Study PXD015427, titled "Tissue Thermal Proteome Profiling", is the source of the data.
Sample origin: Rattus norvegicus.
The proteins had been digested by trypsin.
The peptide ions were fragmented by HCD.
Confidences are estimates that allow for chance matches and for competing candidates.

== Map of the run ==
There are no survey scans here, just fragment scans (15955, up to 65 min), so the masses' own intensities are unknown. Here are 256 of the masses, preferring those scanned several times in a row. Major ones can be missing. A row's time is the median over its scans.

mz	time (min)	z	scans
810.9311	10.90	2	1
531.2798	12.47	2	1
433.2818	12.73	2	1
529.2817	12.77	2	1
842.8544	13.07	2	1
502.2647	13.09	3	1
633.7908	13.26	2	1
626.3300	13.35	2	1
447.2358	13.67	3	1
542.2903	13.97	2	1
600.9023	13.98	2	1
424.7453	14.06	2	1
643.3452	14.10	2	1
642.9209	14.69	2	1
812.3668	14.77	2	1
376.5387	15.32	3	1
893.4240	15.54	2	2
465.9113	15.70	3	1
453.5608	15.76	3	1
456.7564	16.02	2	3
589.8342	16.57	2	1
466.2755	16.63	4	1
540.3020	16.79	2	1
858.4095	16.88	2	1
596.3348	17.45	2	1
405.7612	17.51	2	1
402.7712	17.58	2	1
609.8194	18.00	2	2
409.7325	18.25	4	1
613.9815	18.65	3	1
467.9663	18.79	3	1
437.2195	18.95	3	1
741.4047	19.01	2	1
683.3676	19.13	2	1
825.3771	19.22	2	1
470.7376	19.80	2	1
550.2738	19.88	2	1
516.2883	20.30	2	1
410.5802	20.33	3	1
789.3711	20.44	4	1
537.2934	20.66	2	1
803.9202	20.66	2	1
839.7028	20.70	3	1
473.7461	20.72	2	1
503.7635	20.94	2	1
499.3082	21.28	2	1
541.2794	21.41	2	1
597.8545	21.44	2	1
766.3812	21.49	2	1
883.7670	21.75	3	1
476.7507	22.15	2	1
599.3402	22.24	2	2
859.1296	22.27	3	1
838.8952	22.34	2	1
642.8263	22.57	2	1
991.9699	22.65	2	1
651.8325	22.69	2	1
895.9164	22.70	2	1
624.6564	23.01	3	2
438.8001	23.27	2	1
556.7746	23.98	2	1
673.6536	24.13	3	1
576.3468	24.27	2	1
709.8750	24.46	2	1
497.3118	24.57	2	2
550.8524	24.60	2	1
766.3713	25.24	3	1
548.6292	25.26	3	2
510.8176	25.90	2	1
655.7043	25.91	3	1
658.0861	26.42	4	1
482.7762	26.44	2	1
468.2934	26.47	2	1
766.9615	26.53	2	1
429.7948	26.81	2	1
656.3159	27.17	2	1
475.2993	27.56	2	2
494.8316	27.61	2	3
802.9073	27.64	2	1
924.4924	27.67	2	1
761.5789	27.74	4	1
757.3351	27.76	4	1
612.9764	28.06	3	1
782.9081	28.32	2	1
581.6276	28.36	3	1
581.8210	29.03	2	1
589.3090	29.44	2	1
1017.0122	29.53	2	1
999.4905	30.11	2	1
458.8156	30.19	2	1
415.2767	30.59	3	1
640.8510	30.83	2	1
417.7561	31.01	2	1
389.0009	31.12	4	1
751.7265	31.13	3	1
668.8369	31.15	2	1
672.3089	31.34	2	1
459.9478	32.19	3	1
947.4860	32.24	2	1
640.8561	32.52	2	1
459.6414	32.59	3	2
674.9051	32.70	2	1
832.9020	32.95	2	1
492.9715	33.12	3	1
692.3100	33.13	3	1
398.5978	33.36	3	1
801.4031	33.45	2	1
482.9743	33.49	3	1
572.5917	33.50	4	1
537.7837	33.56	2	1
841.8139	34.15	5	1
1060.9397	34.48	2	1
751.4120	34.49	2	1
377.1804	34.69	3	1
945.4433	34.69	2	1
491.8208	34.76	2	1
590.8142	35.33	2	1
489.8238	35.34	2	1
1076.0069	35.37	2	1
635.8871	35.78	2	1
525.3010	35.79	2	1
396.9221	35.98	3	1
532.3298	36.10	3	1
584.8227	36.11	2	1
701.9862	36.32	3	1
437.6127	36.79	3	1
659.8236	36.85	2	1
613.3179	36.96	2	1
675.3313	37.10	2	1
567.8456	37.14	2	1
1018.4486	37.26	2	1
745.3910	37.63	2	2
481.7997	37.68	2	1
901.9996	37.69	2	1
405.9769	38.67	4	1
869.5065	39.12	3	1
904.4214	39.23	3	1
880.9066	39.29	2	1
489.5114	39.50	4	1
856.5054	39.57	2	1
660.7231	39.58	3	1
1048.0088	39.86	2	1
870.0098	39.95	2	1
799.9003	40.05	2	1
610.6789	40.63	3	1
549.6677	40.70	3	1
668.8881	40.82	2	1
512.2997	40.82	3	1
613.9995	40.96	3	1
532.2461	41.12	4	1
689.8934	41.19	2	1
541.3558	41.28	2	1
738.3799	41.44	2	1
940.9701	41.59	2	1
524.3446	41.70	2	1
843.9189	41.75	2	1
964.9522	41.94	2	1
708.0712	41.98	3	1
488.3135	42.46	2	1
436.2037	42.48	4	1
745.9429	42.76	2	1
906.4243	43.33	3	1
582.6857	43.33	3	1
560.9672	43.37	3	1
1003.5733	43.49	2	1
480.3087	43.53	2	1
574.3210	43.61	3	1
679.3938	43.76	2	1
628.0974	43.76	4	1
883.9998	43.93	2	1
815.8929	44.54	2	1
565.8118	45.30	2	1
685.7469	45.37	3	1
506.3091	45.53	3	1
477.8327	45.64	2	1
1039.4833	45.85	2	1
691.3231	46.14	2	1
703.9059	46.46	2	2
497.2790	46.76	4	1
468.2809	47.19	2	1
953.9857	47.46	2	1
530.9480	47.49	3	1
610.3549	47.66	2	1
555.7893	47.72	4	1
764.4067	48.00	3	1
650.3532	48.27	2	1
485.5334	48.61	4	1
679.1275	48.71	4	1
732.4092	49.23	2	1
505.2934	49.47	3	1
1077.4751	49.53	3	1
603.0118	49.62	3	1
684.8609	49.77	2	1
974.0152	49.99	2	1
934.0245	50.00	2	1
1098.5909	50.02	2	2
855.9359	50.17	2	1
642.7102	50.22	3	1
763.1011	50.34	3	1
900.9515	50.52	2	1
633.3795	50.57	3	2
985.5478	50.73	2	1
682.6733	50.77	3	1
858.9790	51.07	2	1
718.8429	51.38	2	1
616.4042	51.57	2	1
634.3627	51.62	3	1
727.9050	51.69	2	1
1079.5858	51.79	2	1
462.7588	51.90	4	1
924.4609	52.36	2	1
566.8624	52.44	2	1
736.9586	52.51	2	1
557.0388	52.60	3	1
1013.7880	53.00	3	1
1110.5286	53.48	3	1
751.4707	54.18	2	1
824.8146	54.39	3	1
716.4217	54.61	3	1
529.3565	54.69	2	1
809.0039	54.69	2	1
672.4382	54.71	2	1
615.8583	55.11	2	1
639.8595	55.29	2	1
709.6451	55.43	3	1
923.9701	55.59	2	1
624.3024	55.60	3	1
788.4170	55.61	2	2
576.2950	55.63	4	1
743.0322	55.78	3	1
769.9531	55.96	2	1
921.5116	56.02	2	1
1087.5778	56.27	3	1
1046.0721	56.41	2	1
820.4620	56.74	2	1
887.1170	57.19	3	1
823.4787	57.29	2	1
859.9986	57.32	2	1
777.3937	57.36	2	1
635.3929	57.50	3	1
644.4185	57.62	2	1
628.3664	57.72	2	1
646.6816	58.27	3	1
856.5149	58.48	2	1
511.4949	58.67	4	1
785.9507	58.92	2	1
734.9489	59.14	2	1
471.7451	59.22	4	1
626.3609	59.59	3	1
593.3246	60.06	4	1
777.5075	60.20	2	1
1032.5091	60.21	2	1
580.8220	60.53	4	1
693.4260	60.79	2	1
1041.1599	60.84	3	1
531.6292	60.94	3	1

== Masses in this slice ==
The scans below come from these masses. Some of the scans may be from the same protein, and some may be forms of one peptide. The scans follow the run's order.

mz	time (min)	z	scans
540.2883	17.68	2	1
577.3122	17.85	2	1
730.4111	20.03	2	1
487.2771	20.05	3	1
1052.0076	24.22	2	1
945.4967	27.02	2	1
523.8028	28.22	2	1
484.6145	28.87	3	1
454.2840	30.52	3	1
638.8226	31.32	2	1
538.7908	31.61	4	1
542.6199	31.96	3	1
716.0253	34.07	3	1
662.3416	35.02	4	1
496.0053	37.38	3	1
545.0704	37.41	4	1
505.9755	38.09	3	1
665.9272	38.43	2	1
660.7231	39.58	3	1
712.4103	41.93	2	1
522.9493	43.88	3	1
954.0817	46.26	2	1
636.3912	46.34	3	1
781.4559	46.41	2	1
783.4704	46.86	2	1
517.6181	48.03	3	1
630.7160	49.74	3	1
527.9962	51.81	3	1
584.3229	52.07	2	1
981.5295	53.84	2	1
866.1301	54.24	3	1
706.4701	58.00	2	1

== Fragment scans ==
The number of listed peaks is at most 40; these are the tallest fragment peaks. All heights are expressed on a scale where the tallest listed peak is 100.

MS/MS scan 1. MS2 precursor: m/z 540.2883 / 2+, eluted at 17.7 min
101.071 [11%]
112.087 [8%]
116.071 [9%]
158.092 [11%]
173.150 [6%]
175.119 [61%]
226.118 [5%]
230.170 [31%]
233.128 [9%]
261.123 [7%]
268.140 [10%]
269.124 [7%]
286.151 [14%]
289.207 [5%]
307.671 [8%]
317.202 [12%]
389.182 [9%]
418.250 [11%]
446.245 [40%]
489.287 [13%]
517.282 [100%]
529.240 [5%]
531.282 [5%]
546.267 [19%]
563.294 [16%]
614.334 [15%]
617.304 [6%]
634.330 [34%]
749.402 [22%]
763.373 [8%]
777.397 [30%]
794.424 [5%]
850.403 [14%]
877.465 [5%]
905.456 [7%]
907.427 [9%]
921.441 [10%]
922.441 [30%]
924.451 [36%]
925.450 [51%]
Rank 1: [TMT6plex]-SEAPYQR (prob. 99%)
From: Importin 4 (Predicted), isoform CRA_b (Ipo4, A6KH24)
Matched peaks: 101.071 is immonium Q, 112.087 is immonium R-17, 158.092 is y1-17, 175.119 is y1, 230.170 is whole tag, 233.128 is internal-PY-28, 261.123 is internal-PY, 286.151 is y2-17, 289.207 is a1, 317.202 is b1, 389.182 is internal-PYQ, 418.250 is a2, 446.245 is b2, 489.287 is a3, 517.282 is b3, 531.282 is precursor-18^2+, 546.267 is y4-17, 563.294 is y4, 614.334 is b4, 617.304 is y5-17, 634.330 is y5, 749.402 is a5, 763.373 is y6, 777.397 is b5, 877.465 is a6, 905.456 is b6

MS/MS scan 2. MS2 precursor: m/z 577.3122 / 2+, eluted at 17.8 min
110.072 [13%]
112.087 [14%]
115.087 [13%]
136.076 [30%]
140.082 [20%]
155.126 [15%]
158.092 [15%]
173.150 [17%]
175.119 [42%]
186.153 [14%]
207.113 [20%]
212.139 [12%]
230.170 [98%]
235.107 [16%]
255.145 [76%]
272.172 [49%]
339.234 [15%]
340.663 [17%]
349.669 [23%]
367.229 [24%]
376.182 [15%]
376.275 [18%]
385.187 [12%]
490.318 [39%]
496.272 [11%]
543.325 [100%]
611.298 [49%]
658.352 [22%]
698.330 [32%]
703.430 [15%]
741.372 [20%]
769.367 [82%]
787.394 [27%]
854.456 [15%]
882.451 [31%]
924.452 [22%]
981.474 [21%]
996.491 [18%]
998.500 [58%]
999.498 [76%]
Rank 1: [TMT6plex]-HEDSAIPR (prob. 99%)
From: Cell division cycle 5-like protein (Cdc5l, O08837)
Matched peaks: 110.072 is immonium H, 112.087 is immonium R-17, 158.092 is y1-17, 175.119 is y1, 230.170 is whole tag, 255.145 is y2-17, 272.172 is y2, 339.234 is a1, 340.663 is b4-18^2+, 349.669 is b4^2+, 367.229 is b1, 376.182 is b5-18^2+, 385.187 is b5^2+, 496.272 is b2, 543.325 is y5, 611.298 is b3, 658.352 is y6, 698.330 is b4, 741.372 is a5, 769.367 is b5, 787.394 is y7, 854.456 is a6, 882.451 is b6

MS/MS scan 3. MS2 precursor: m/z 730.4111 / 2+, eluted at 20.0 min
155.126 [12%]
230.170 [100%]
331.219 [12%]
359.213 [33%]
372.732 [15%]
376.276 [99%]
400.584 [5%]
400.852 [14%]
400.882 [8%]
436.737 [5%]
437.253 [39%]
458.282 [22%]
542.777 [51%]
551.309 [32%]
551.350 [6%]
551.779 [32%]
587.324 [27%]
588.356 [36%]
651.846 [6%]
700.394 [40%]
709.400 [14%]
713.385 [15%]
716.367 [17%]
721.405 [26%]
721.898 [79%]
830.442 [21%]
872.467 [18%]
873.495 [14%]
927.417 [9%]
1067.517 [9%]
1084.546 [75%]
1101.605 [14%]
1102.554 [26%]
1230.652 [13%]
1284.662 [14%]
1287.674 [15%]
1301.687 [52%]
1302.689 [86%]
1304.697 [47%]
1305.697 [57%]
Rank 1: [TMT6plex]-EVEERPDK[TMT6plex] (prob. 99%)
From: Leucine-rich repeat flightless-interacting protein 1 (Lrrfip1, Q66HF9)
Matched peaks: 230.170 is whole tag, 331.219 is a1, 359.213 is b1, 372.732 is y4^2+, 376.276 is y1, 436.737 is b5^2+, 437.253 is y5^2+, 458.282 is b2, 542.777 is b7^2+, 551.309 is y7^2+, 587.324 is b3, 588.356 is y3, 716.367 is b4, 721.405 is precursor-18^2+, 721.898 is precursor-17^2+, 872.467 is b5, 873.495 is y5, 1067.517 is b7-17, 1084.546 is b7, 1101.605 is y7

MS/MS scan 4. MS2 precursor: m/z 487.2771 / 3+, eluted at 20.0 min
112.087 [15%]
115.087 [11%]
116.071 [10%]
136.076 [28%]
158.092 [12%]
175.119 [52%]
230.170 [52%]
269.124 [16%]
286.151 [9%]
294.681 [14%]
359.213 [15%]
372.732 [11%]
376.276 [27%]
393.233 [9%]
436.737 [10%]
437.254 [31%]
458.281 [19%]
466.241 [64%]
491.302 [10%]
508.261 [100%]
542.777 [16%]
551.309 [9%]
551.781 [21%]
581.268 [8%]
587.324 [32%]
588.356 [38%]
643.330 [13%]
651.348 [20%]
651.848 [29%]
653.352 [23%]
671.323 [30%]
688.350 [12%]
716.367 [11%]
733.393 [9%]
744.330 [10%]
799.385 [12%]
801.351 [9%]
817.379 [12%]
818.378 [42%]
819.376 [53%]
The same neutral mass as scan 3, at another charge and at about the same time. Recurring here: that scan's b4, b5^2+, b7^2+, y1, y3, y4^2+, y5^2+ and y7^2+.
Rank 1: [TMT6plex]-EVEERPDK[TMT6plex] (prob. 99%)
From: Leucine-rich repeat flightless-interacting protein 1 (Lrrfip1, Q66HF9)
Matched peaks: 112.087 is immonium R-17, 230.170 is whole tag, 294.681 is y3^2+, 359.213 is b1, 372.732 is y4^2+, 376.276 is y1, 436.737 is b5^2+, 437.254 is y5^2+, 458.281 is b2, 491.302 is y2, 542.777 is b7^2+, 551.309 is y7^2+, 587.324 is b3, 588.356 is y3, 716.367 is b4

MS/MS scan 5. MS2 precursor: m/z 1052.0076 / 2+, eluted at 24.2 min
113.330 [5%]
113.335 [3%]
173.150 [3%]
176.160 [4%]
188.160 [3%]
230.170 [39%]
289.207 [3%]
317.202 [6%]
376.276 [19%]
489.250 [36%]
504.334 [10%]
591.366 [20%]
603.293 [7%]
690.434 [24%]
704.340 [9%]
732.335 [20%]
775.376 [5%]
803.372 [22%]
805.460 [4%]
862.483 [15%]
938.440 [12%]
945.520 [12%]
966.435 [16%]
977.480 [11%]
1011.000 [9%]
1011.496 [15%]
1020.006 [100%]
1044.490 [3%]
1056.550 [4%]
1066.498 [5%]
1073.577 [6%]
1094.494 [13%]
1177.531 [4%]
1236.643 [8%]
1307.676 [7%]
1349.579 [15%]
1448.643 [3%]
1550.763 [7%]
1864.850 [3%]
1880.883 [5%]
Rank 1: [TMT6plex]-SGDNEAYQM[Oxidation]GDVSQK[TMT6plex] (prob. 99%)
From: Single-stranded DNA-binding protein, mitochondrial (Ssbp1, P28042)
Matched peaks: 230.170 is whole tag, 289.207 is a1, 317.202 is b1, 376.276 is y1, 489.250 is b3, 504.334 is y2, 591.366 is y3, 603.293 is b4, 690.434 is y4, 704.340 is a5, 732.335 is b5, 775.376 is a6, 803.372 is b6, 805.460 is y5, 862.483 is y6, 938.440 is a7, 945.520 is y7-64, 966.435 is b7, 1020.006 is precursor-64^2+, 1066.498 is a8, 1073.577 is y8-64, 1094.494 is b8, 1177.531 is b9-64, 1236.643 is y9-64, 1307.676 is y10-64, 1349.579 is b11-64, 1448.643 is b12-64, 1550.763 is y12-64

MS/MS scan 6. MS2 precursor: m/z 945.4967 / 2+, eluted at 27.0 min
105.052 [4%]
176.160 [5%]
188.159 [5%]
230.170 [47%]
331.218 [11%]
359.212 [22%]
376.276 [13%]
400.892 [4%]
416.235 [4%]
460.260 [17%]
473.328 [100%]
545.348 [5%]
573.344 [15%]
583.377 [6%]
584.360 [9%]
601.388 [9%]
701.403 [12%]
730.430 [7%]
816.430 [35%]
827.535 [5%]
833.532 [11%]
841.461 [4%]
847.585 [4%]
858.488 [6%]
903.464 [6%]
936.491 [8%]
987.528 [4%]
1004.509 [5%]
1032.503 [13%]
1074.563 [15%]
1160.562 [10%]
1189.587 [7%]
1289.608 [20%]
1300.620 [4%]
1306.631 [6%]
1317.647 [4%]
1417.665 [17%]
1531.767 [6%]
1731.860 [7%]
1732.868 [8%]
Rank 1: [TMT6plex]-ETLQDSEQEQPK[TMT6plex] (prob. 99%)
From: Leucine-rich repeat flightless-interacting protein 1 (Lrrfip1, Q66HF9)
Matched peaks: 230.170 is whole tag, 331.218 is a1, 359.212 is b1, 376.276 is y1, 460.260 is b2, 473.328 is y2, 545.348 is a3, 573.344 is b3, 583.377 is y3-18, 584.360 is y3-17, 601.388 is y3, 701.403 is b4, 730.430 is y4, 816.430 is b5, 841.461 is y5-17, 858.488 is y5, 903.464 is b6, 936.491 is precursor-18^2+, 987.528 is y6, 1004.509 is a7, 1032.503 is b7, 1074.563 is y7, 1160.562 is b8, 1189.587 is y8, 1289.608 is b9, 1300.620 is y9-17, 1317.647 is y9, 1417.665 is b10, 1531.767 is y11

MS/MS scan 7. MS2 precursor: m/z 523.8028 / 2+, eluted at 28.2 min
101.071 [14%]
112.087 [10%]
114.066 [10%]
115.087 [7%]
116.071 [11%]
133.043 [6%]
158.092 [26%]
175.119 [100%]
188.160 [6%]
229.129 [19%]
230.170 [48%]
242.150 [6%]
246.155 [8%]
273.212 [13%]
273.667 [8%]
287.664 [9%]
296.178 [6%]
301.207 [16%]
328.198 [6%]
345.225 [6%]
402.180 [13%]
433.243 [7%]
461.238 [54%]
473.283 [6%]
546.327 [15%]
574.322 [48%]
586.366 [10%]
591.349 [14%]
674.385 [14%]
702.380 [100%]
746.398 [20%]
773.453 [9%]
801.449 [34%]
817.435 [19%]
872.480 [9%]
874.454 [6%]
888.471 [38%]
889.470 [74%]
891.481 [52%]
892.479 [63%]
Rank 1: [TMT6plex]-AC[Carbamidomethyl]LQVAR (prob. 99%)
From: Isoamyl acetate-hydrolyzing esterase 1 homolog (Iah1, Q711G3)
Matched peaks: 101.071 is immonium Q, 112.087 is immonium R-17, 133.043 is immonium C(cam), 158.092 is y1-17, 175.119 is y1, 229.129 is y2-17, 230.170 is whole tag, 242.150 is internal-LQ, 246.155 is y2, 273.212 is a1, 301.207 is b1, 328.198 is y3-17, 345.225 is y3, 402.180 is internal-C[Carbamidomethyl]LQ, 433.243 is a2, 461.238 is b2, 473.283 is y4, 546.327 is a3, 574.322 is b3, 586.366 is y5, 674.385 is a4, 702.380 is b4, 746.398 is y6, 773.453 is a5, 801.449 is b5, 872.480 is b6

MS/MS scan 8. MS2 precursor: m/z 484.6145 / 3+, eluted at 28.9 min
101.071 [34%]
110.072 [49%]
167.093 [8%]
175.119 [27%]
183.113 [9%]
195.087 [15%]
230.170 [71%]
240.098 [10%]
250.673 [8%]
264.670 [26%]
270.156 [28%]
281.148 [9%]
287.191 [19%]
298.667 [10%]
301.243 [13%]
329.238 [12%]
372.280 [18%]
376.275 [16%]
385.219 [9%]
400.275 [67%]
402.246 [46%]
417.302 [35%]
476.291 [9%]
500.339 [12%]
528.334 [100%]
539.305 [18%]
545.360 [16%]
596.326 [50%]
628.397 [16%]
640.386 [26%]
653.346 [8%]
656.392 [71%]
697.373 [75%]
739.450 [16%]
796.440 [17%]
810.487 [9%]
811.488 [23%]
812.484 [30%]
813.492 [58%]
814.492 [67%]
Rank 1: [TMT6plex]-GLQQVTGHGGLR (prob. 99%)
From: NADH dehydrogenase [ubiquinone] 1 alpha subcomplex subunit 12 (Ndufa12, F1LXA0)
Matched peaks: 101.071 is immonium Q, 110.072 is immonium H, 167.093 is internal-GH-28, 175.119 is y1, 195.087 is internal-GH, 230.170 is whole tag, 270.156 is y5^2+, 287.191 is b1, 298.667 is y6^2+, 372.280 is a2, 385.219 is y4-17, 400.275 is b2, 402.246 is y4, 500.339 is a3, 528.334 is b3, 539.305 is y5, 596.326 is y6, 628.397 is a4, 656.392 is b4, 697.373 is y7, 796.440 is y8

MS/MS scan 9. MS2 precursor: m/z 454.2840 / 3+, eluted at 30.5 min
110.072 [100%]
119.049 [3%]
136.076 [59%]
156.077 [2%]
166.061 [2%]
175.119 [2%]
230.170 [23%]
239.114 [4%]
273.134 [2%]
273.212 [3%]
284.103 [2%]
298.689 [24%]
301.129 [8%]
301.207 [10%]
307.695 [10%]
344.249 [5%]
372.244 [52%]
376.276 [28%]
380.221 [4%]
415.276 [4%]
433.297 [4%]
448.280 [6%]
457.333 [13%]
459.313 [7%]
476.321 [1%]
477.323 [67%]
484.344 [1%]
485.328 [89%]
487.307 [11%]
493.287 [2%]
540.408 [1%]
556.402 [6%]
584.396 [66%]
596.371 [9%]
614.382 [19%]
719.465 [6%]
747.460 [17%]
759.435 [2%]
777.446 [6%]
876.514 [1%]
Rank 1: [TMT6plex]-AAIVYHTK[TMT6plex] (prob. 99%)
From: Nuclear FMR1 interacting protein 2 (Nufip2, D3ZC82)
Matched peaks: 110.072 is immonium H, 136.076 is immonium Y, 230.170 is whole tag, 239.114 is internal-HT, 273.134 is internal-YH-28, 273.212 is a1, 298.689 is y3-18^2+, 301.129 is internal-YH, 301.207 is b1, 307.695 is y3^2+, 344.249 is a2, 372.244 is b2, 376.276 is y1, 380.221 is y4-18^2+, 448.280 is precursor-18^3+, 457.333 is a3, 459.313 is y2-18, 477.323 is y2, 485.328 is b3, 493.287 is b7^2+, 556.402 is a4, 584.396 is b4, 596.371 is y3-18, 614.382 is y3, 719.465 is a5, 747.460 is b5, 759.435 is y4-18, 777.446 is y4, 876.514 is y5

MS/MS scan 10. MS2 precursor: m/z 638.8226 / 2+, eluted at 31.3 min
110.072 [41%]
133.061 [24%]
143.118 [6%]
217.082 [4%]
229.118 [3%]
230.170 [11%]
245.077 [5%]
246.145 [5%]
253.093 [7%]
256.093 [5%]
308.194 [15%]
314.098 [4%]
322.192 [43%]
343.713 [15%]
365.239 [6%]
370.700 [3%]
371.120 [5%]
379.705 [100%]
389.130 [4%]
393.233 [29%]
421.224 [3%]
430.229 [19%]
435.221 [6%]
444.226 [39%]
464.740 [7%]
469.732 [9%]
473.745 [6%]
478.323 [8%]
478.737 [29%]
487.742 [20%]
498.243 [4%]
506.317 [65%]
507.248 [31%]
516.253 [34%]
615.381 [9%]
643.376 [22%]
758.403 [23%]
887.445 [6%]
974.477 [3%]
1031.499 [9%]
Rank 1: [TMT6plex]-YLHDESGLN (prob. 99%)
From: Septin-2 (Septin2, Q91Y81)
Matched peaks: 110.072 is immonium H, 133.061 is y1, 217.082 is internal-ES, 229.118 is y2-17, 230.170 is whole tag, 245.077 is internal-DE, 246.145 is y2, 253.093 is internal-HD, 365.239 is a1, 370.700 is b4-18^2+, 379.705 is b4^2+, 389.130 is internal-DESG, 393.233 is b1, 435.221 is b5-18^2+, 444.226 is b5^2+, 478.323 is a2, 478.737 is b6-18^2+, 487.742 is b6^2+, 506.317 is b2, 507.248 is b7-18^2+, 516.253 is b7^2+, 615.381 is a3, 643.376 is b3, 758.403 is b4, 887.445 is b5, 974.477 is b6, 1031.499 is b7

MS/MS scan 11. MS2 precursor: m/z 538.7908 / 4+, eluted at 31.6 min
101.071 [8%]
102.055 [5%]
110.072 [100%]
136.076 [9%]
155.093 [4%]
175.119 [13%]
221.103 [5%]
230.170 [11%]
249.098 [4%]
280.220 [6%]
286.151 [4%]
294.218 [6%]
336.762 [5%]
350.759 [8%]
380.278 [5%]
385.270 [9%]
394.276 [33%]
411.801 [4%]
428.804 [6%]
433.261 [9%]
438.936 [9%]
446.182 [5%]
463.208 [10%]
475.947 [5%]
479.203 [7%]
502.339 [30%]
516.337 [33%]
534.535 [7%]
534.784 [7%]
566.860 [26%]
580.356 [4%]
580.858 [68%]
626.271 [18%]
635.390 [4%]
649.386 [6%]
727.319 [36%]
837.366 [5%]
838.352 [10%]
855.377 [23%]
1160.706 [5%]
Rank 1: [TMT6plex]-K[TMT6plex]ISPFEHQTYC[Carbamidomethyl]QR (prob. 99%)
From: Mitogen-activated protein kinase 1 (Mapk1, P63086) (or a close relative)
Matched peaks: 101.071 is immonium Q, 102.055 is immonium E, 110.072 is immonium H, 136.076 is immonium Y, 175.119 is y1, 230.170 is whole tag, 286.151 is y2-17, 294.218 is b1^2+, 350.759 is b2^2+, 385.270 is b3-18^2+, 394.276 is b3^2+, 433.261 is b7^3+, 446.182 is y3-17, 463.208 is y3, 475.947 is b8^3+, 516.337 is b5^2+, 534.535 is precursor-17^4+, 534.784 is precursor-17^4+ isotope, 580.858 is b6^2+, 626.271 is y4, 649.386 is b7^2+, 727.319 is y5, 837.366 is y6-18, 838.352 is y6-17, 855.377 is y6, 1160.706 is b6

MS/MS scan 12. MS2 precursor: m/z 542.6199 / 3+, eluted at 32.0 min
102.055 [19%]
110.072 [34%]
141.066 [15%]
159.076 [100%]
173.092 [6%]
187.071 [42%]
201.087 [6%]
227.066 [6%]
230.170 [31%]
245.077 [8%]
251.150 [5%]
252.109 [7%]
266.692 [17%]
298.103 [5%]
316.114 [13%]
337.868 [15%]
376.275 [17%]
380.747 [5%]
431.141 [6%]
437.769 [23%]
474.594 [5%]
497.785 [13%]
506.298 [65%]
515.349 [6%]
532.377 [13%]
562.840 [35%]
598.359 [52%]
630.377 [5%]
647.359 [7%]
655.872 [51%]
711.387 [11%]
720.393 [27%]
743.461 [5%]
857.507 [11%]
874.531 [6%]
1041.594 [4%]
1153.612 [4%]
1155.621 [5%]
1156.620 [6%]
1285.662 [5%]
Rank 1: DAEDALHNLDRK[TMT6plex] (prob. 99%)
From: Serine and arginine rich splicing factor 10 (Srsf10, A0A8I6A795)
Matched peaks: 102.055 is immonium E, 110.072 is immonium H, 159.076 is a2, 173.092 is internal-AE-28, 187.071 is b2, 201.087 is internal-AE, 227.066 is internal-ED-18, 230.170 is whole tag, 245.077 is internal-ED, 251.150 is internal-LH, 252.109 is internal-HN, 266.692 is y2^2+, 298.103 is b3-18, 316.114 is b3, 376.275 is y1, 380.747 is y4^2+, 431.141 is b4, 437.769 is y5^2+, 497.785 is y6-17^2+, 506.298 is y6^2+, 515.349 is y2-17, 532.377 is y2, 562.840 is y7^2+, 598.359 is y8^2+, 630.377 is y3-17, 647.359 is y9-17^2+, 655.872 is y9^2+, 711.387 is y10-18^2+, 720.393 is y10^2+, 743.461 is y4-17, 857.507 is y5-17, 874.531 is y5

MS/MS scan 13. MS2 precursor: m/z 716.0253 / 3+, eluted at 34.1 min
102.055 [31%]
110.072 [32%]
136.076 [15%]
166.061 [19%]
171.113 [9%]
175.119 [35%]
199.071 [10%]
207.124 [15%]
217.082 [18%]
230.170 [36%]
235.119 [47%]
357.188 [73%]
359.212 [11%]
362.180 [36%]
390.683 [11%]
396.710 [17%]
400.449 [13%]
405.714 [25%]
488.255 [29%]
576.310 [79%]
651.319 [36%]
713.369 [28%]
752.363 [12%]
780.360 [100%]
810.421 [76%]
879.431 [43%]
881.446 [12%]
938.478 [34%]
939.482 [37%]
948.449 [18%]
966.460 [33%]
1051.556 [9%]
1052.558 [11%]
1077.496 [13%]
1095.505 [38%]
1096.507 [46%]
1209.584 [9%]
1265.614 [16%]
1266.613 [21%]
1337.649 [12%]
Rank 1: [TMT6plex]-EEYEVSELGAPHGSASVR (prob. 99%)
From: Interferon-induced transmembrane protein 3 (ifitm3, P26376)
Matched peaks: 102.055 is immonium E, 110.072 is immonium H, 136.076 is immonium Y, 171.113 is internal-LG, 175.119 is y1, 199.071 is internal-SE-18, 207.124 is internal-PH-28, 217.082 is internal-SE, 230.170 is whole tag, 235.119 is internal-PH, 357.188 is y7^2+, 359.212 is b1, 396.710 is y8-18^2+, 405.714 is y8^2+, 488.255 is b2, 576.310 is y6, 651.319 is b3, 713.369 is y7, 752.363 is a4, 780.360 is b4, 810.421 is y8, 879.431 is b5, 938.478 is y10, 939.482 is y10 isotope, 948.449 is b6-18, 966.460 is b6, 1051.556 is y11, 1052.558 is y11 isotope, 1077.496 is b7-18, 1095.505 is b7, 1096.507 is b7 isotope, 1265.614 is b9, 1266.613 is b9 isotope

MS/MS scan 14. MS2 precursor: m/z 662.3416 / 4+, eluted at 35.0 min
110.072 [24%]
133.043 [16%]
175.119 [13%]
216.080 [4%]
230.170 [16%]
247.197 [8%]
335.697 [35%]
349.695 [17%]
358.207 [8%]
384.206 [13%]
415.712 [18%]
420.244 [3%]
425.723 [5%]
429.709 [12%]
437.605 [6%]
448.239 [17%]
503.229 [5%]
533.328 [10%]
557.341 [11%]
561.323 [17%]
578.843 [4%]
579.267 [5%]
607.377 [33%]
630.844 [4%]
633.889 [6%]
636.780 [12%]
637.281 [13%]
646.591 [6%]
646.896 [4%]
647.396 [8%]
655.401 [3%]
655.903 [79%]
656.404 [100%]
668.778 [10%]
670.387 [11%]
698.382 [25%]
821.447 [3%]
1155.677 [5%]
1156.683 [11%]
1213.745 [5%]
Rank 1: [TMT6plex]-W[Dioxidation]LHC[Carbamidomethyl]M[Oxidation]TDDPPTTK[TMT6plex]PLTAR (prob. 90%)
From: NADH dehydrogenase [ubiquinone] 1 alpha subcomplex subunit 12 (Ndufa12, F1LXA0)
Matched peaks: 110.072 is immonium H, 133.043 is immonium C(cam), 175.119 is y1, 230.170 is whole tag, 349.695 is b3^2+, 420.244 is a1, 429.709 is b4^2+, 437.605 is y10^3+, 448.239 is b1, 503.229 is b5^2+, 533.328 is a2, 557.341 is y5, 561.323 is b2, 607.377 is y9^2+, 646.896 is y10-18^2+, 647.396 is y10-17^2+, 655.903 is y10^2+, 656.404 is y10^2+ isotope, 668.778 is b8^2+, 670.387 is a3, 698.382 is b3, 821.447 is y13^2+, 1213.745 is y9

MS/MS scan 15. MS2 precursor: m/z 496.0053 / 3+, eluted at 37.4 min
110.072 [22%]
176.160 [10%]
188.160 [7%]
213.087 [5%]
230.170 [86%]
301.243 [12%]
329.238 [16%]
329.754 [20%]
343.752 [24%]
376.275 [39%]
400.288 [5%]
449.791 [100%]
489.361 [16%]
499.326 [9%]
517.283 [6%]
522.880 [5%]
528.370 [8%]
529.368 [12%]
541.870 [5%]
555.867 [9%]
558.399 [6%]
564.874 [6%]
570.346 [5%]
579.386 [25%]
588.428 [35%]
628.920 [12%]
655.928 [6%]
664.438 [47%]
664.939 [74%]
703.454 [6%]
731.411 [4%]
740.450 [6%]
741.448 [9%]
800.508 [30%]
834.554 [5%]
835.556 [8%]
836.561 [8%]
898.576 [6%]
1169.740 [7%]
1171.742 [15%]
Rank 1: [TMT6plex]-VK[TMT6plex]PDVIK[TMT6plex] (prob. 99%)
From: RRP15-like protein (Rrp15, Q5M947)
Matched peaks: 213.087 is internal-PD, 230.170 is whole tag, 301.243 is a1, 329.238 is b1, 343.752 is b2^2+, 376.275 is y1, 449.791 is b4^2+, 489.361 is y2, 499.326 is b5^2+, 555.867 is b6^2+, 570.346 is internal-K[TMT6plex]PD, 579.386 is y6^2+, 588.428 is y3, 703.454 is y4, 800.508 is y5, 898.576 is b4

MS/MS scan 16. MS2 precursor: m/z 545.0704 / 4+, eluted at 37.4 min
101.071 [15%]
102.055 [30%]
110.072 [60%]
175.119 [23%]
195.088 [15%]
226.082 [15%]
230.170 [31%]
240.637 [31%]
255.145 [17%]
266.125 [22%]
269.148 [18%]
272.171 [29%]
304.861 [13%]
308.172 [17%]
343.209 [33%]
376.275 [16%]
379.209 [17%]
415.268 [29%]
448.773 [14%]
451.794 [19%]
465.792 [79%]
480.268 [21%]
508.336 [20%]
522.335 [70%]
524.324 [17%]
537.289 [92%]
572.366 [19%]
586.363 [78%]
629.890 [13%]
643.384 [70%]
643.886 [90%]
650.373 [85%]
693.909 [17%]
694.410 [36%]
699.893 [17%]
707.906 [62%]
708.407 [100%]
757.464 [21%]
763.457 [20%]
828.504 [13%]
Rank 1: [TMT6plex]-K[TMT6plex]NQTLQNEILGHAPR (prob. 99%)
From: Spectrin beta chain (LOC314251, A6HCB4)
Matched peaks: 101.071 is immonium Q, 102.055 is immonium E, 110.072 is immonium H, 175.119 is y1, 195.088 is internal-GH, 230.170 is whole tag, 240.637 is y4^2+, 255.145 is y2-17, 266.125 is internal-GHA, 269.148 is y5^2+, 272.171 is y2, 308.172 is internal-LGH, 343.209 is y3, 379.209 is internal-LGHA, 415.268 is b3^2+, 465.792 is b4^2+, 480.268 is y4, 522.335 is b5^2+, 537.289 is y5, 586.363 is b6^2+, 643.384 is b7^2+, 643.886 is b7^2+ isotope, 650.373 is y6, 707.906 is b8^2+, 708.407 is b8^2+ isotope, 763.457 is y7

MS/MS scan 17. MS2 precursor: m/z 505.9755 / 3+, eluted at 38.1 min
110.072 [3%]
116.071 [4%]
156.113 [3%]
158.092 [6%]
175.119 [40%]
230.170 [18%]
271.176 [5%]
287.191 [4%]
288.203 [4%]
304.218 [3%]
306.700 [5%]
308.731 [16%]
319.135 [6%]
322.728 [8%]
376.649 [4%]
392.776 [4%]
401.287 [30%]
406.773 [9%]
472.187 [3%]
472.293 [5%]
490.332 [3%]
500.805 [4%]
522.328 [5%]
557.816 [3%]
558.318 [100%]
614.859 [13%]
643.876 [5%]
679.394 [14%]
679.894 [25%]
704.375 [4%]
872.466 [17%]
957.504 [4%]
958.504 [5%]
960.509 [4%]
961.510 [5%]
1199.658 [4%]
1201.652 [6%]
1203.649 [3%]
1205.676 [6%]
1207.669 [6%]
Rank 1: [TMT6plex]-GK[TMT6plex]PAMGDIIR (prob. 99%)
From: Nuclear FMR1 interacting protein 2 (Nufip2, D3ZC82)
Matched peaks: 158.092 is y1-17, 175.119 is y1, 230.170 is whole tag, 271.176 is y2-17, 287.191 is b1, 288.203 is y2, 322.728 is b2^2+, 401.287 is y3, 406.773 is b4^2+, 472.187 is internal-PAMGD, 472.293 is b5^2+, 500.805 is b6^2+, 558.318 is b7^2+, 614.859 is b8^2+, 704.375 is y6, 872.466 is y8

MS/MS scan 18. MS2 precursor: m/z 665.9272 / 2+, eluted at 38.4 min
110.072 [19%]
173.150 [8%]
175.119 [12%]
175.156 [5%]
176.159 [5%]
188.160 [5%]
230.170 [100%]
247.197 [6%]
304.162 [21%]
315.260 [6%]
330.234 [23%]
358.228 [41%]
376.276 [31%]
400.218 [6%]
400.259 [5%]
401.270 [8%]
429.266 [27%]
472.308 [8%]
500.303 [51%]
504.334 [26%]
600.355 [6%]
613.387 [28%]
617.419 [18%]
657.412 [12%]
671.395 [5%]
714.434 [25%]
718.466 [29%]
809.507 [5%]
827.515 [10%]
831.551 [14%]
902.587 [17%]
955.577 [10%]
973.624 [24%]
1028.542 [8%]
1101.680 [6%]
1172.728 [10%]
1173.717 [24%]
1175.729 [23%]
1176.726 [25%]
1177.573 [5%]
Rank 1: [TMT6plex]-QAAITLQK[TMT6plex] (prob. 99%)
From: SID1 transmembrane family member 1 (Sidt1, Q6Q3F5)
Matched peaks: 230.170 is whole tag, 330.234 is a1, 358.228 is b1, 376.276 is y1, 401.270 is a2, 429.266 is b2, 472.308 is a3, 500.303 is b3, 504.334 is y2, 613.387 is b4, 617.419 is y3, 657.412 is precursor-17^2+, 714.434 is b5, 718.466 is y4, 809.507 is b6-18, 827.515 is b6, 831.551 is y5, 902.587 is y6, 955.577 is b7, 973.624 is y7

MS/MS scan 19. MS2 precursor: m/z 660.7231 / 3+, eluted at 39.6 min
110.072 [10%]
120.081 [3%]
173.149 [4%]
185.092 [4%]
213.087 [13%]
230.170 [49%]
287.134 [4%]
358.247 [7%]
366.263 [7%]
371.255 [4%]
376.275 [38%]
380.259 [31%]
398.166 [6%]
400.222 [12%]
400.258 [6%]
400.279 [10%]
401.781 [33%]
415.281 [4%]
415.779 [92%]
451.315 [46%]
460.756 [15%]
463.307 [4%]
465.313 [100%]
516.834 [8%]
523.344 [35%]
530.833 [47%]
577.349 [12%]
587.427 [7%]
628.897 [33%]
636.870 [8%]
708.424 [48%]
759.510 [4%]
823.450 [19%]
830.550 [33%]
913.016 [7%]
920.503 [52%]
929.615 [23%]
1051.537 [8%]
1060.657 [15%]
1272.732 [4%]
Rank 1: [TMT6plex]-K[TMT6plex]ATAVMPDGQFK[TMT6plex] (prob. 99%)
From: Peroxiredoxin-1 (Prdx1, Q63716)
Matched peaks: 120.081 is immonium F, 185.092 is internal-PD-28, 213.087 is internal-PD, 230.170 is whole tag, 371.255 is b3-18^2+, 376.275 is y1, 380.259 is b3^2+, 398.166 is internal-PDGQ, 415.779 is b4^2+, 460.756 is y6^2+, 465.313 is b5^2+, 523.344 is y2, 530.833 is b6^2+, 587.427 is b1, 636.870 is b8^2+, 708.424 is y4, 759.510 is b3, 823.450 is y5, 830.550 is b4, 920.503 is y6, 929.615 is b5, 1051.537 is y7, 1060.657 is b6, 1272.732 is b8

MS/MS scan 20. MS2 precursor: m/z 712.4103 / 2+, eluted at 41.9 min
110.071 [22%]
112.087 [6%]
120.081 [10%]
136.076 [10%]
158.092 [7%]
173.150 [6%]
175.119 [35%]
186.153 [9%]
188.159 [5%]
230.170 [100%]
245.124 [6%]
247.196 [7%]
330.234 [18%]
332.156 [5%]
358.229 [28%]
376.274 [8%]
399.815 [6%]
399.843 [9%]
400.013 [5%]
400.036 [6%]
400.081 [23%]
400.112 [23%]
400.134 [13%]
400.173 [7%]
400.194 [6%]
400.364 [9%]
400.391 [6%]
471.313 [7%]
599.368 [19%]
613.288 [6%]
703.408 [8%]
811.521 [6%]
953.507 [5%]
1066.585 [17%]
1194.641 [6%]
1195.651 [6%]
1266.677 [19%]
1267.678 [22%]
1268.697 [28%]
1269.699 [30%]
Rank 1: [TMT6plex]-QLQLVTYSSR (prob. 98%)
From: Beta-1,4 N-acetylgalactosaminyltransferase 1 (B4galnt1, Q10468)
Matched peaks: 112.087 is immonium R-17, 136.076 is immonium Y, 158.092 is y1-17, 175.119 is y1, 230.170 is whole tag, 245.124 is y2-17, 330.234 is a1, 332.156 is y3-17, 358.229 is b1, 471.313 is b2, 599.368 is b3, 613.288 is y5, 703.408 is precursor-18^2+, 811.521 is b5, 953.507 is y8, 1066.585 is y9

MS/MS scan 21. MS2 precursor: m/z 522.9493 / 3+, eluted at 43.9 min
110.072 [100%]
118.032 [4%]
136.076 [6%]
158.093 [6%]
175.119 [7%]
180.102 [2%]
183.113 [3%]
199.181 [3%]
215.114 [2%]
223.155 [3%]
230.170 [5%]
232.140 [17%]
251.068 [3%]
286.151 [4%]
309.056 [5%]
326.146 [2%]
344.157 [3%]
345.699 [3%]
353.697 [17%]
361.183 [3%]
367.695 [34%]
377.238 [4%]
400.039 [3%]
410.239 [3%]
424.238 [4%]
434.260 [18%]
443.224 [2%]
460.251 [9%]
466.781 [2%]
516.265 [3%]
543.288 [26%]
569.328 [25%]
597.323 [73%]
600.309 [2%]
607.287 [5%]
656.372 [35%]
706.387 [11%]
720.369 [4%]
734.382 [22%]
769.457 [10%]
Rank 1: [TMT6plex]-FGYHIIM[Oxidation]VEGR (prob. 99%)
From: Peptidyl-prolyl cis-trans isomerase (Pin4, A6IQE1)
Matched peaks: 110.072 is immonium H, 136.076 is immonium Y, 158.093 is y1-17, 175.119 is y1, 215.114 is y2-17, 230.170 is whole tag, 232.140 is y2, 344.157 is y3-17, 361.183 is y3, 367.695 is b4^2+, 377.238 is b1, 424.238 is b5^2+, 434.260 is b2, 443.224 is y4-17, 460.251 is y4, 543.288 is y5-64, 569.328 is a3, 597.323 is b3, 607.287 is y5, 656.372 is y6-64, 706.387 is a4, 720.369 is y6, 734.382 is b4, 769.457 is y7-64

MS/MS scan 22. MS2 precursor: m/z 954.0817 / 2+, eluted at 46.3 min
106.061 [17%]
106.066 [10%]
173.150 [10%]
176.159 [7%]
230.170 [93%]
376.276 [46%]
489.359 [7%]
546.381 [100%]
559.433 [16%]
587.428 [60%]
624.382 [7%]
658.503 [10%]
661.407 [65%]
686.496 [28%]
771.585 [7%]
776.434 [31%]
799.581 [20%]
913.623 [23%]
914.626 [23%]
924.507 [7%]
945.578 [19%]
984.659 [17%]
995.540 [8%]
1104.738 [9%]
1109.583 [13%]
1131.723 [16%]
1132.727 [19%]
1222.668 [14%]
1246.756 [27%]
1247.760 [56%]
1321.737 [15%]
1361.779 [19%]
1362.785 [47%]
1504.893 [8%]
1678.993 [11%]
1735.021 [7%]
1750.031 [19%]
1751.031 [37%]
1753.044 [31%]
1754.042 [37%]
Rank 1: [TMT6plex]-K[TMT6plex]VINAFDDGLK[TMT6plex] (prob. 99%)
From: 0 beta-2 globin (0 beta-2 globin, Q62670)
Matched peaks: 230.170 is whole tag, 376.276 is y1, 489.359 is y2, 546.381 is y3, 559.433 is a1, 587.428 is b1, 658.503 is a2, 661.407 is y4, 686.496 is b2, 771.585 is a3, 776.434 is y5, 799.581 is b3, 913.623 is b4, 914.626 is b4 isotope, 984.659 is b5, 1131.723 is b6, 1132.727 is b6 isotope, 1246.756 is b7, 1361.779 is b8

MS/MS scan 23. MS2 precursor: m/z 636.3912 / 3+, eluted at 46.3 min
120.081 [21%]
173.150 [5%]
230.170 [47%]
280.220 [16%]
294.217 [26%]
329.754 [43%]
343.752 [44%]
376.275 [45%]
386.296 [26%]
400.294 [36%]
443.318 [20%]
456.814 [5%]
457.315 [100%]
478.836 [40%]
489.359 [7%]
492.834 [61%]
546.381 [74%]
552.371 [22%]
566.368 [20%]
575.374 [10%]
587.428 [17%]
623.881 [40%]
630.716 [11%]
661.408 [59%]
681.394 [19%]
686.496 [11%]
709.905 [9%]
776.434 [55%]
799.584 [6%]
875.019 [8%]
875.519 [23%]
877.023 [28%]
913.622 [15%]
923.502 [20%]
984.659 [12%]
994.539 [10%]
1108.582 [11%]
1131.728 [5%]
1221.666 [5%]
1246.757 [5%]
Same neutral mass as scan 22, in a different charge state and at about the same time. Recurring here: scan 22's b5, b6, b7, y1, y2, y3, y4 and y5.
Rank 1: [TMT6plex]-K[TMT6plex]VINAFDDGLK[TMT6plex] (prob. 99%)
From: 0 beta-2 globin (0 beta-2 globin, Q62670)
Matched peaks: 120.081 is immonium F, 230.170 is whole tag, 294.217 is b1^2+, 343.752 is b2^2+, 376.275 is y1, 400.294 is b3^2+, 457.315 is b4^2+, 489.359 is y2, 492.834 is b5^2+, 546.381 is y3, 566.368 is b6^2+, 587.428 is b1, 623.881 is b7^2+, 630.716 is precursor-17^3+, 661.408 is y4, 681.394 is b8^2+, 686.496 is b2, 709.905 is b9^2+, 776.434 is y5, 799.584 is b3, 913.622 is b4, 923.502 is y6, 984.659 is b5, 994.539 is y7, 1108.582 is y8, 1131.728 is b6, 1221.666 is y9, 1246.757 is b7

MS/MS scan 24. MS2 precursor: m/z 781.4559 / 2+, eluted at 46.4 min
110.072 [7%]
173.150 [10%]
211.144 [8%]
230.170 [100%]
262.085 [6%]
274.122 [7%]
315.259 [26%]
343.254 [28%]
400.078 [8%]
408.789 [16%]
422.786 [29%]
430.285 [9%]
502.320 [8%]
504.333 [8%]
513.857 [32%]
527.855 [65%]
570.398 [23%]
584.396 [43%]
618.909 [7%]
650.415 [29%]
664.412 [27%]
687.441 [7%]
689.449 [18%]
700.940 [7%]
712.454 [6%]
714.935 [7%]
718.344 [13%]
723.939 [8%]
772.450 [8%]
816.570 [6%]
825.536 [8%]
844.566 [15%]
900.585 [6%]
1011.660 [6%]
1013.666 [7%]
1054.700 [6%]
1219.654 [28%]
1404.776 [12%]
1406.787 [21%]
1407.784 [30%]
Rank 1: [TMT6plex]-ISGK[TMT6plex]PLLC[Carbamidomethyl]TD (prob. 99%)
From: NF-kappa-B inhibitor epsilon (Nfkbie, F7FL44)
Matched peaks: 230.170 is whole tag, 315.259 is a1, 343.254 is b1, 430.285 is b2, 502.320 is internal-SGK[TMT6plex], 527.855 is b6^2+, 584.396 is b7^2+, 664.412 is b8^2+, 714.935 is b9^2+, 718.344 is y6, 772.450 is precursor-18^2+, 816.570 is a4, 844.566 is b4, 1054.700 is b6, 1219.654 is y9

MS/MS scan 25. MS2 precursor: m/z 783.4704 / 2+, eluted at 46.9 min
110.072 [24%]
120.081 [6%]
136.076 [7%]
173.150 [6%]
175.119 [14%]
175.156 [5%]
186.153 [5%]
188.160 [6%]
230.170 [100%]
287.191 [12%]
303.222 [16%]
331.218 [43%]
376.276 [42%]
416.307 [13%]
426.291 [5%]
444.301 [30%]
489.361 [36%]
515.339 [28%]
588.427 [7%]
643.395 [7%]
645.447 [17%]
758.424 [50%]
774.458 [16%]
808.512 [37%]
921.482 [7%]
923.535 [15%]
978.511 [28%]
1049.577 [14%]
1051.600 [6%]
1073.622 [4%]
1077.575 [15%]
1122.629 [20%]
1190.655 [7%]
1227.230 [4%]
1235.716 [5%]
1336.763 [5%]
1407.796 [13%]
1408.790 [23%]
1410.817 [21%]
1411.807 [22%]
Rank 1: [TMT6plex]-TIAQDYGVLK[TMT6plex] (prob. 99%)
From: Peroxiredoxin-1 (Prdx1, Q63716)
Matched peaks: 136.076 is immonium Y, 230.170 is whole tag, 303.222 is a1, 331.218 is b1, 376.276 is y1, 416.307 is a2, 426.291 is b2-18, 444.301 is b2, 489.361 is y2, 515.339 is b3, 588.427 is y3, 643.395 is b4, 645.447 is y4, 758.424 is b5, 774.458 is precursor-18^2+, 808.512 is y5, 921.482 is b6, 923.535 is y6, 978.511 is b7, 1049.577 is a8, 1051.600 is y7, 1077.575 is b8, 1122.629 is y8, 1190.655 is b9, 1235.716 is y9

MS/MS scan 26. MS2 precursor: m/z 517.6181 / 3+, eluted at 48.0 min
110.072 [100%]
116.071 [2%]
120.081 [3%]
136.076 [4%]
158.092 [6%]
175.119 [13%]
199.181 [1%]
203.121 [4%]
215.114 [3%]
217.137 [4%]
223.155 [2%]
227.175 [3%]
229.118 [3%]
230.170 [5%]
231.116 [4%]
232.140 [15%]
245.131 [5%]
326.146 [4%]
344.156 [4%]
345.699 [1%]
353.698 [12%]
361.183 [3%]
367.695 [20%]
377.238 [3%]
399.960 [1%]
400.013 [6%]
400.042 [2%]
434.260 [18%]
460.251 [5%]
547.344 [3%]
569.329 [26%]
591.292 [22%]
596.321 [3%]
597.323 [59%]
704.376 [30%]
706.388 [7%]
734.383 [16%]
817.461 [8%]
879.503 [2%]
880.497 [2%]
Relative to scan 21, this peptide measures about 15.99 Da lighter. Recurring here: that scan's b2, b3, b4, b4^2+, y1, y2, y3 and y4. Shifted by that mass: scan 21's y5 to 591.292, y6 to 704.376.
Rank 1: [TMT6plex]-FGYHIIMVEGR (prob. 99%)
From: Peptidyl-prolyl cis-trans isomerase (Pin4, A6IQE1)
Matched peaks: 110.072 is immonium H, 120.081 is immonium F, 136.076 is immonium Y, 158.092 is y1-17, 175.119 is y1, 199.181 is internal-II-28, 203.121 is internal-MV-28, 215.114 is y2-17, 217.137 is internal-IM-28, 227.175 is internal-II, 229.118 is internal-VE, 230.170 is whole tag, 231.116 is internal-MV, 232.140 is y2, 245.131 is internal-IM, 344.156 is y3-17, 361.183 is y3, 367.695 is b4^2+, 377.238 is b1, 434.260 is b2, 460.251 is y4, 569.329 is a3, 591.292 is y5, 597.323 is b3, 704.376 is y6, 706.388 is a4, 734.383 is b4, 817.461 is y7

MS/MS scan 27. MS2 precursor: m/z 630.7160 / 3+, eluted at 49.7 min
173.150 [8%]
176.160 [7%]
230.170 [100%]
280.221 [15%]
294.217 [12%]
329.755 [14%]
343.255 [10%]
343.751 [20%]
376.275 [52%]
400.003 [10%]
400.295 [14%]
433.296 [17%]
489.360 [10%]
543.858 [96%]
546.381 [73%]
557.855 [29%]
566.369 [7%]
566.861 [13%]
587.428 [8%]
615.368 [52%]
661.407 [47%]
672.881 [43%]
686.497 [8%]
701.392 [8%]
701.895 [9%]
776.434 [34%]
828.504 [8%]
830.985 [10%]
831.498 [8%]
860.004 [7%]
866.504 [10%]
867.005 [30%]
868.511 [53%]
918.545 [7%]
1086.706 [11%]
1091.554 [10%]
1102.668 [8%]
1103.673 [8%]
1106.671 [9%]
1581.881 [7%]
Against scan 22, this peptide measures about 17.02 Da lighter. The peaks in common include scan 22's b1, b2, y1, y2, y3, y4 and y5.
Rank 1: [TMT6plex]-K[TMT6plex]VIN[Ammonia-loss]AFDDGLK[TMT6plex] (prob. 70%)
From: 0 beta-2 globin (0 beta-2 globin, Q62670), if the peptide is right
Matched peaks: 230.170 is whole tag, 294.217 is b1^2+, 343.751 is b2^2+, 376.275 is y1, 400.295 is b3^2+, 489.360 is y2, 546.381 is y3, 557.855 is b6^2+, 587.428 is b1, 615.368 is b7^2+, 661.407 is y4, 672.881 is b8^2+, 686.497 is b2, 701.392 is b9^2+, 701.895 is b9^2+ isotope, 776.434 is y5, 1091.554 is y8

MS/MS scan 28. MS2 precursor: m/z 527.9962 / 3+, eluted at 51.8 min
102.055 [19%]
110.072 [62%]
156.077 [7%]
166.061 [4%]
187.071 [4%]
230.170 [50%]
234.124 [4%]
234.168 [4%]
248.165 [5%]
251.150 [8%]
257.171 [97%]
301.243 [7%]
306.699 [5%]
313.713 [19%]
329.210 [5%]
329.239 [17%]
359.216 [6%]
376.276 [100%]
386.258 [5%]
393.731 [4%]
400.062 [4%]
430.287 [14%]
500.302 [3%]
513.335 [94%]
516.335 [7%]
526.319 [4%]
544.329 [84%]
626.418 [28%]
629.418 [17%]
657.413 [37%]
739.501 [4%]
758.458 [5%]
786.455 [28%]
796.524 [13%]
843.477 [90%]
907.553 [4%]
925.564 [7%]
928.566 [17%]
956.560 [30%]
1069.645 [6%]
Rank 1: [TMT6plex]-VTNIEGLLHK[TMT6plex] (prob. 99%)
From: Copper-transporting ATPase 1 (Atp7a, P70705)
Matched peaks: 102.055 is immonium E, 110.072 is immonium H, 187.071 is internal-EG, 230.170 is whole tag, 251.150 is internal-LH, 257.171 is y2^2+, 301.243 is a1, 313.713 is y3^2+, 329.239 is b1, 376.276 is y1, 430.287 is b2, 513.335 is y2, 516.335 is a3, 526.319 is b3-18, 544.329 is b3, 626.418 is y3, 629.418 is a4, 657.413 is b4, 739.501 is y4, 758.458 is a5, 786.455 is b5, 796.524 is y5, 843.477 is b6, 907.553 is y6-18, 925.564 is y6, 928.566 is a7, 956.560 is b7, 1069.645 is b8

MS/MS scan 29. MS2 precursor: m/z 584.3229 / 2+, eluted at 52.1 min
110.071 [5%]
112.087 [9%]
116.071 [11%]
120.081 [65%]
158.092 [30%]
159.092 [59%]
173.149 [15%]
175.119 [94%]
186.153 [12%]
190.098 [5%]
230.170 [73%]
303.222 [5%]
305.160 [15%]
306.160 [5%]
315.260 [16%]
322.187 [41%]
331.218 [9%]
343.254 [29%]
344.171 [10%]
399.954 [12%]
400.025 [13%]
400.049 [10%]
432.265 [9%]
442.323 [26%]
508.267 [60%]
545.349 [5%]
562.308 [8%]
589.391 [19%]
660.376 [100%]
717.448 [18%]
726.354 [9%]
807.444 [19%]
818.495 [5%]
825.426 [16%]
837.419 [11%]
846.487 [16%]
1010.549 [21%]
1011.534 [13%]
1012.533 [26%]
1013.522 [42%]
Rank 1: [TMT6plex]-TTLDFWR (prob. 98%)
From: Torsin (Tor1b, A6JU10)
Matched peaks: 112.087 is immonium R-17, 120.081 is immonium F, 158.092 is y1-17, 159.092 is immonium W, 175.119 is y1, 230.170 is whole tag, 303.222 is a1, 331.218 is b1, 344.171 is y2-17, 432.265 is b2, 508.267 is y3, 545.349 is b3, 660.376 is b4, 807.444 is b5, 837.419 is y6

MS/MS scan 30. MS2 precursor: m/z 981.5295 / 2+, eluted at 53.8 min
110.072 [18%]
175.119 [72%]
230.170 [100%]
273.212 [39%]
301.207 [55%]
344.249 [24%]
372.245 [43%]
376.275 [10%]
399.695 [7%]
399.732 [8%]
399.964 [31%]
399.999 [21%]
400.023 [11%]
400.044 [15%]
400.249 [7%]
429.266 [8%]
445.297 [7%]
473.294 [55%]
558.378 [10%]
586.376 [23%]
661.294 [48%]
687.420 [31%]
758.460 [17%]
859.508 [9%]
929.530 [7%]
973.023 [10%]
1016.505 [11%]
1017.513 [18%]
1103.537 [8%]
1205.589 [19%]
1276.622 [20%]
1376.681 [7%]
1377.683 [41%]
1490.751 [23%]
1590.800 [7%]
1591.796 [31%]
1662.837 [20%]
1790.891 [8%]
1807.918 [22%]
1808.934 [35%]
Rank 1: [TMT6plex]-AATITATSPGALW[Dioxidation]GLDR (prob. 80%)
From: cAMP-dependent protein kinase type II-beta regulatory subunit (Prkar2b, P12369), if the peptide is right
Matched peaks: 175.119 is y1, 230.170 is whole tag, 273.212 is a1, 301.207 is b1, 344.249 is a2, 372.245 is b2, 445.297 is a3, 473.294 is b3, 558.378 is a4, 586.376 is b4, 661.294 is y5-17, 687.420 is b5, 758.460 is b6, 859.508 is b7, 973.023 is precursor-17^2+, 1016.505 is y9, 1103.537 is y10, 1376.681 is y13, 1590.800 is y15

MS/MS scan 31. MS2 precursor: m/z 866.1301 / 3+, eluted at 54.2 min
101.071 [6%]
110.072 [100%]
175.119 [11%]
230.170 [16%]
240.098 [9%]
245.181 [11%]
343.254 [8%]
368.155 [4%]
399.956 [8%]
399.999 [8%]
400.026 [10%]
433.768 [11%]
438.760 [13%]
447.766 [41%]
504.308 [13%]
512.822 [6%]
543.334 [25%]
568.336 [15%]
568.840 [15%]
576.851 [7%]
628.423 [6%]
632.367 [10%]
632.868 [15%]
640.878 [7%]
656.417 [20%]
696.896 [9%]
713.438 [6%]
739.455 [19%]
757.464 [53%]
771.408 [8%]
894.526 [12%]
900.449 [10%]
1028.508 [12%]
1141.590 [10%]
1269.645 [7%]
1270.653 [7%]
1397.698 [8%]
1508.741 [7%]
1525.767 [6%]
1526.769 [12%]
Rank 1: [TMT6plex]-IAEITHLQQQLQESQQM[Oxidation]LGR (prob. 90%)
From: Intersectin-1 (Itsn1, Q9WVE9)
Matched peaks: 101.071 is immonium Q, 110.072 is immonium H, 175.119 is y1, 230.170 is whole tag, 343.254 is b1, 438.760 is b6-18^2+, 447.766 is b6^2+, 504.308 is b7^2+, 543.334 is b3, 568.336 is b8^2+, 568.840 is b8^2+ isotope, 628.423 is a4, 632.367 is b9^2+, 632.868 is b9^2+ isotope, 656.417 is b4, 739.455 is b5-18, 757.464 is b5, 771.408 is y7-64, 894.526 is b6, 900.449 is y8-64, 1028.508 is y9-64, 1141.590 is y10-64, 1525.767 is y13-64

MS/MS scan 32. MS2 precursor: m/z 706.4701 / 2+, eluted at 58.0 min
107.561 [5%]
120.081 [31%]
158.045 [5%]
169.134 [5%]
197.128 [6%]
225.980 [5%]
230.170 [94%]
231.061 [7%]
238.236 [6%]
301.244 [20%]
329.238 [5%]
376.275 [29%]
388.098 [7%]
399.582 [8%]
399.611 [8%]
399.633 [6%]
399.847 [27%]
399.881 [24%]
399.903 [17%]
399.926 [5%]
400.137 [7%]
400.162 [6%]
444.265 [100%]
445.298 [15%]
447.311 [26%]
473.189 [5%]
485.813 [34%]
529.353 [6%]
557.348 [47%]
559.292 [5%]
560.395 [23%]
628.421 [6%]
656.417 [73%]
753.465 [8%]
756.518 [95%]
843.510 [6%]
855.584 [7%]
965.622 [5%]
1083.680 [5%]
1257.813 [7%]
Rank 1: [TMT6plex]-VN[Deamidated]IVPVIAK[TMT6plex] (prob. 99%)
From: Septin-2 (Septin2, Q91Y81) (or a close relative)
Matched peaks: 169.134 is internal-VP-28, 197.128 is internal-VP, 230.170 is whole tag, 301.244 is a1, 329.238 is b1, 376.275 is y1, 444.265 is b2, 447.311 is y2, 529.353 is a3, 557.348 is b3, 560.395 is y3, 628.421 is a4, 656.417 is b4, 753.465 is b5, 756.518 is y5, 855.584 is y6, 965.622 is b7

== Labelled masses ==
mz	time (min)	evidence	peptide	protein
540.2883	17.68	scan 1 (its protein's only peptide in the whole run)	[TMT6plex]-SEAPYQR	Ipo4 (rests on one peptide)
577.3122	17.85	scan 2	[TMT6plex]-HEDSAIPR	Cdc5l
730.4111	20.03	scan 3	[TMT6plex]-EVEERPDK[TMT6plex]	Lrrfip1
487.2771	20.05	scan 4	[TMT6plex]-EVEERPDK[TMT6plex]	Lrrfip1
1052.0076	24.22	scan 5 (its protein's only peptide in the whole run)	[TMT6plex]-SGDNEAYQM[Oxidation]GDVSQK[TMT6plex]	Ssbp1 (rests on one peptide)
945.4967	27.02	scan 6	[TMT6plex]-ETLQDSEQEQPK[TMT6plex]	Lrrfip1
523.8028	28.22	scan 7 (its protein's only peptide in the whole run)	[TMT6plex]-AC[Carbamidomethyl]LQVAR	Iah1 (rests on one peptide)
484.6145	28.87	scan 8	[TMT6plex]-GLQQVTGHGGLR	Ndufa12
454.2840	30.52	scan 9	[TMT6plex]-AAIVYHTK[TMT6plex]	Nufip2
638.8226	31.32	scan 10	[TMT6plex]-YLHDESGLN	Septin2
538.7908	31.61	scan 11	[TMT6plex]-K[TMT6plex]ISPFEHQTYC[Carbamidomethyl]QR	Mapk1 (or a close relative)
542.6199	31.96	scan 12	DAEDALHNLDRK[TMT6plex]	Srsf10
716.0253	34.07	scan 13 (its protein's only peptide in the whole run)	[TMT6plex]-EEYEVSELGAPHGSASVR	ifitm3 (rests on one peptide)
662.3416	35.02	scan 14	[TMT6plex]-W[Dioxidation]LHC[Carbamidomethyl]M[Oxidation]TDDPPTTK[TMT6plex]PLTAR	Ndufa12
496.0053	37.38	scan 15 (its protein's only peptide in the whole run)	[TMT6plex]-VK[TMT6plex]PDVIK[TMT6plex]	Rrp15 (rests on one peptide)
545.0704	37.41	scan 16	[TMT6plex]-K[TMT6plex]NQTLQNEILGHAPR	Spectrin beta chain (A6HCB4)
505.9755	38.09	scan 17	[TMT6plex]-GK[TMT6plex]PAMGDIIR	Nufip2
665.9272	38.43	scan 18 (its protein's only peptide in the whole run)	[TMT6plex]-QAAITLQK[TMT6plex]	Sidt1 (rests on one peptide)
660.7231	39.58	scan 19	[TMT6plex]-K[TMT6plex]ATAVMPDGQFK[TMT6plex]	Prdx1
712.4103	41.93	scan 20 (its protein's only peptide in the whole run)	[TMT6plex]-QLQLVTYSSR	B4galnt1 (rests on one peptide)
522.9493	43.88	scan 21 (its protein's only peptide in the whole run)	[TMT6plex]-FGYHIIM[Oxidation]VEGR	Pin4 (rests on one peptide)
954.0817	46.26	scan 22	[TMT6plex]-K[TMT6plex]VINAFDDGLK[TMT6plex]	0 beta-2 globin
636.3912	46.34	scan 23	[TMT6plex]-K[TMT6plex]VINAFDDGLK[TMT6plex]	0 beta-2 globin
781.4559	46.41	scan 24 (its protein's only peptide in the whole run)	[TMT6plex]-ISGK[TMT6plex]PLLC[Carbamidomethyl]TD	Nfkbie (rests on one peptide)
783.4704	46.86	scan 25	[TMT6plex]-TIAQDYGVLK[TMT6plex]	Prdx1
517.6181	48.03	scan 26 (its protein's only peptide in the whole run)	[TMT6plex]-FGYHIIMVEGR	Pin4 (rests on one peptide)
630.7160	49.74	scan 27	[TMT6plex]-K[TMT6plex]VIN[Ammonia-loss]AFDDGLK[TMT6plex] (uncertain)	0 beta-2 globin, if the peptide is right
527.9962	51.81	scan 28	[TMT6plex]-VTNIEGLLHK[TMT6plex]	Atp7a
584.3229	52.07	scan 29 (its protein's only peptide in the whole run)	[TMT6plex]-TTLDFWR	Tor1b (rests on one peptide)
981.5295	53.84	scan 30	[TMT6plex]-AATITATSPGALW[Dioxidation]GLDR (uncertain)	Prkar2b, if the peptide is right
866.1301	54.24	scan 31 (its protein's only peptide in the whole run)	[TMT6plex]-IAEITHLQQQLQESQQM[Oxidation]LGR	Itsn1 (rests on one peptide)
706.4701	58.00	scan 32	[TMT6plex]-VN[Deamidated]IVPVIAK[TMT6plex]	Septin2 (or a close relative)

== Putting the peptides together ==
- Scans 3, 4 and 6: 2 peptides of Leucine-rich repeat flightless-interacting protein 1 (Lrrfip1, Q66HF9). These scans cover residues 51-58 and 260-271 of its 738 residues.
- Scans 8 and 14: 2 peptides of NADH dehydrogenase [ubiquinone] 1 alpha subcomplex subunit 12 (Ndufa12, F1LXA0). These scans cover residues 14-25 and 93-110 of its 149 residues.
- Scans 9 and 17: 2 peptides of Nuclear FMR1 interacting protein 2 (Nufip2, D3ZC82). These scans cover residues 291-300 and 656-663 of its 691 residues.
- Scans 10 and 32: 2 peptides of Septin-2 (Septin2, Q91Y81). These scans cover residues 129-137 and 175-183 of its 361 residues. 1 of the peptides could also come from a close relative.
- Scans 19 and 25: 2 peptides of Peroxiredoxin-1 (Prdx1, Q63716). These scans cover residues 16-27 and 111-120 of its 199 residues.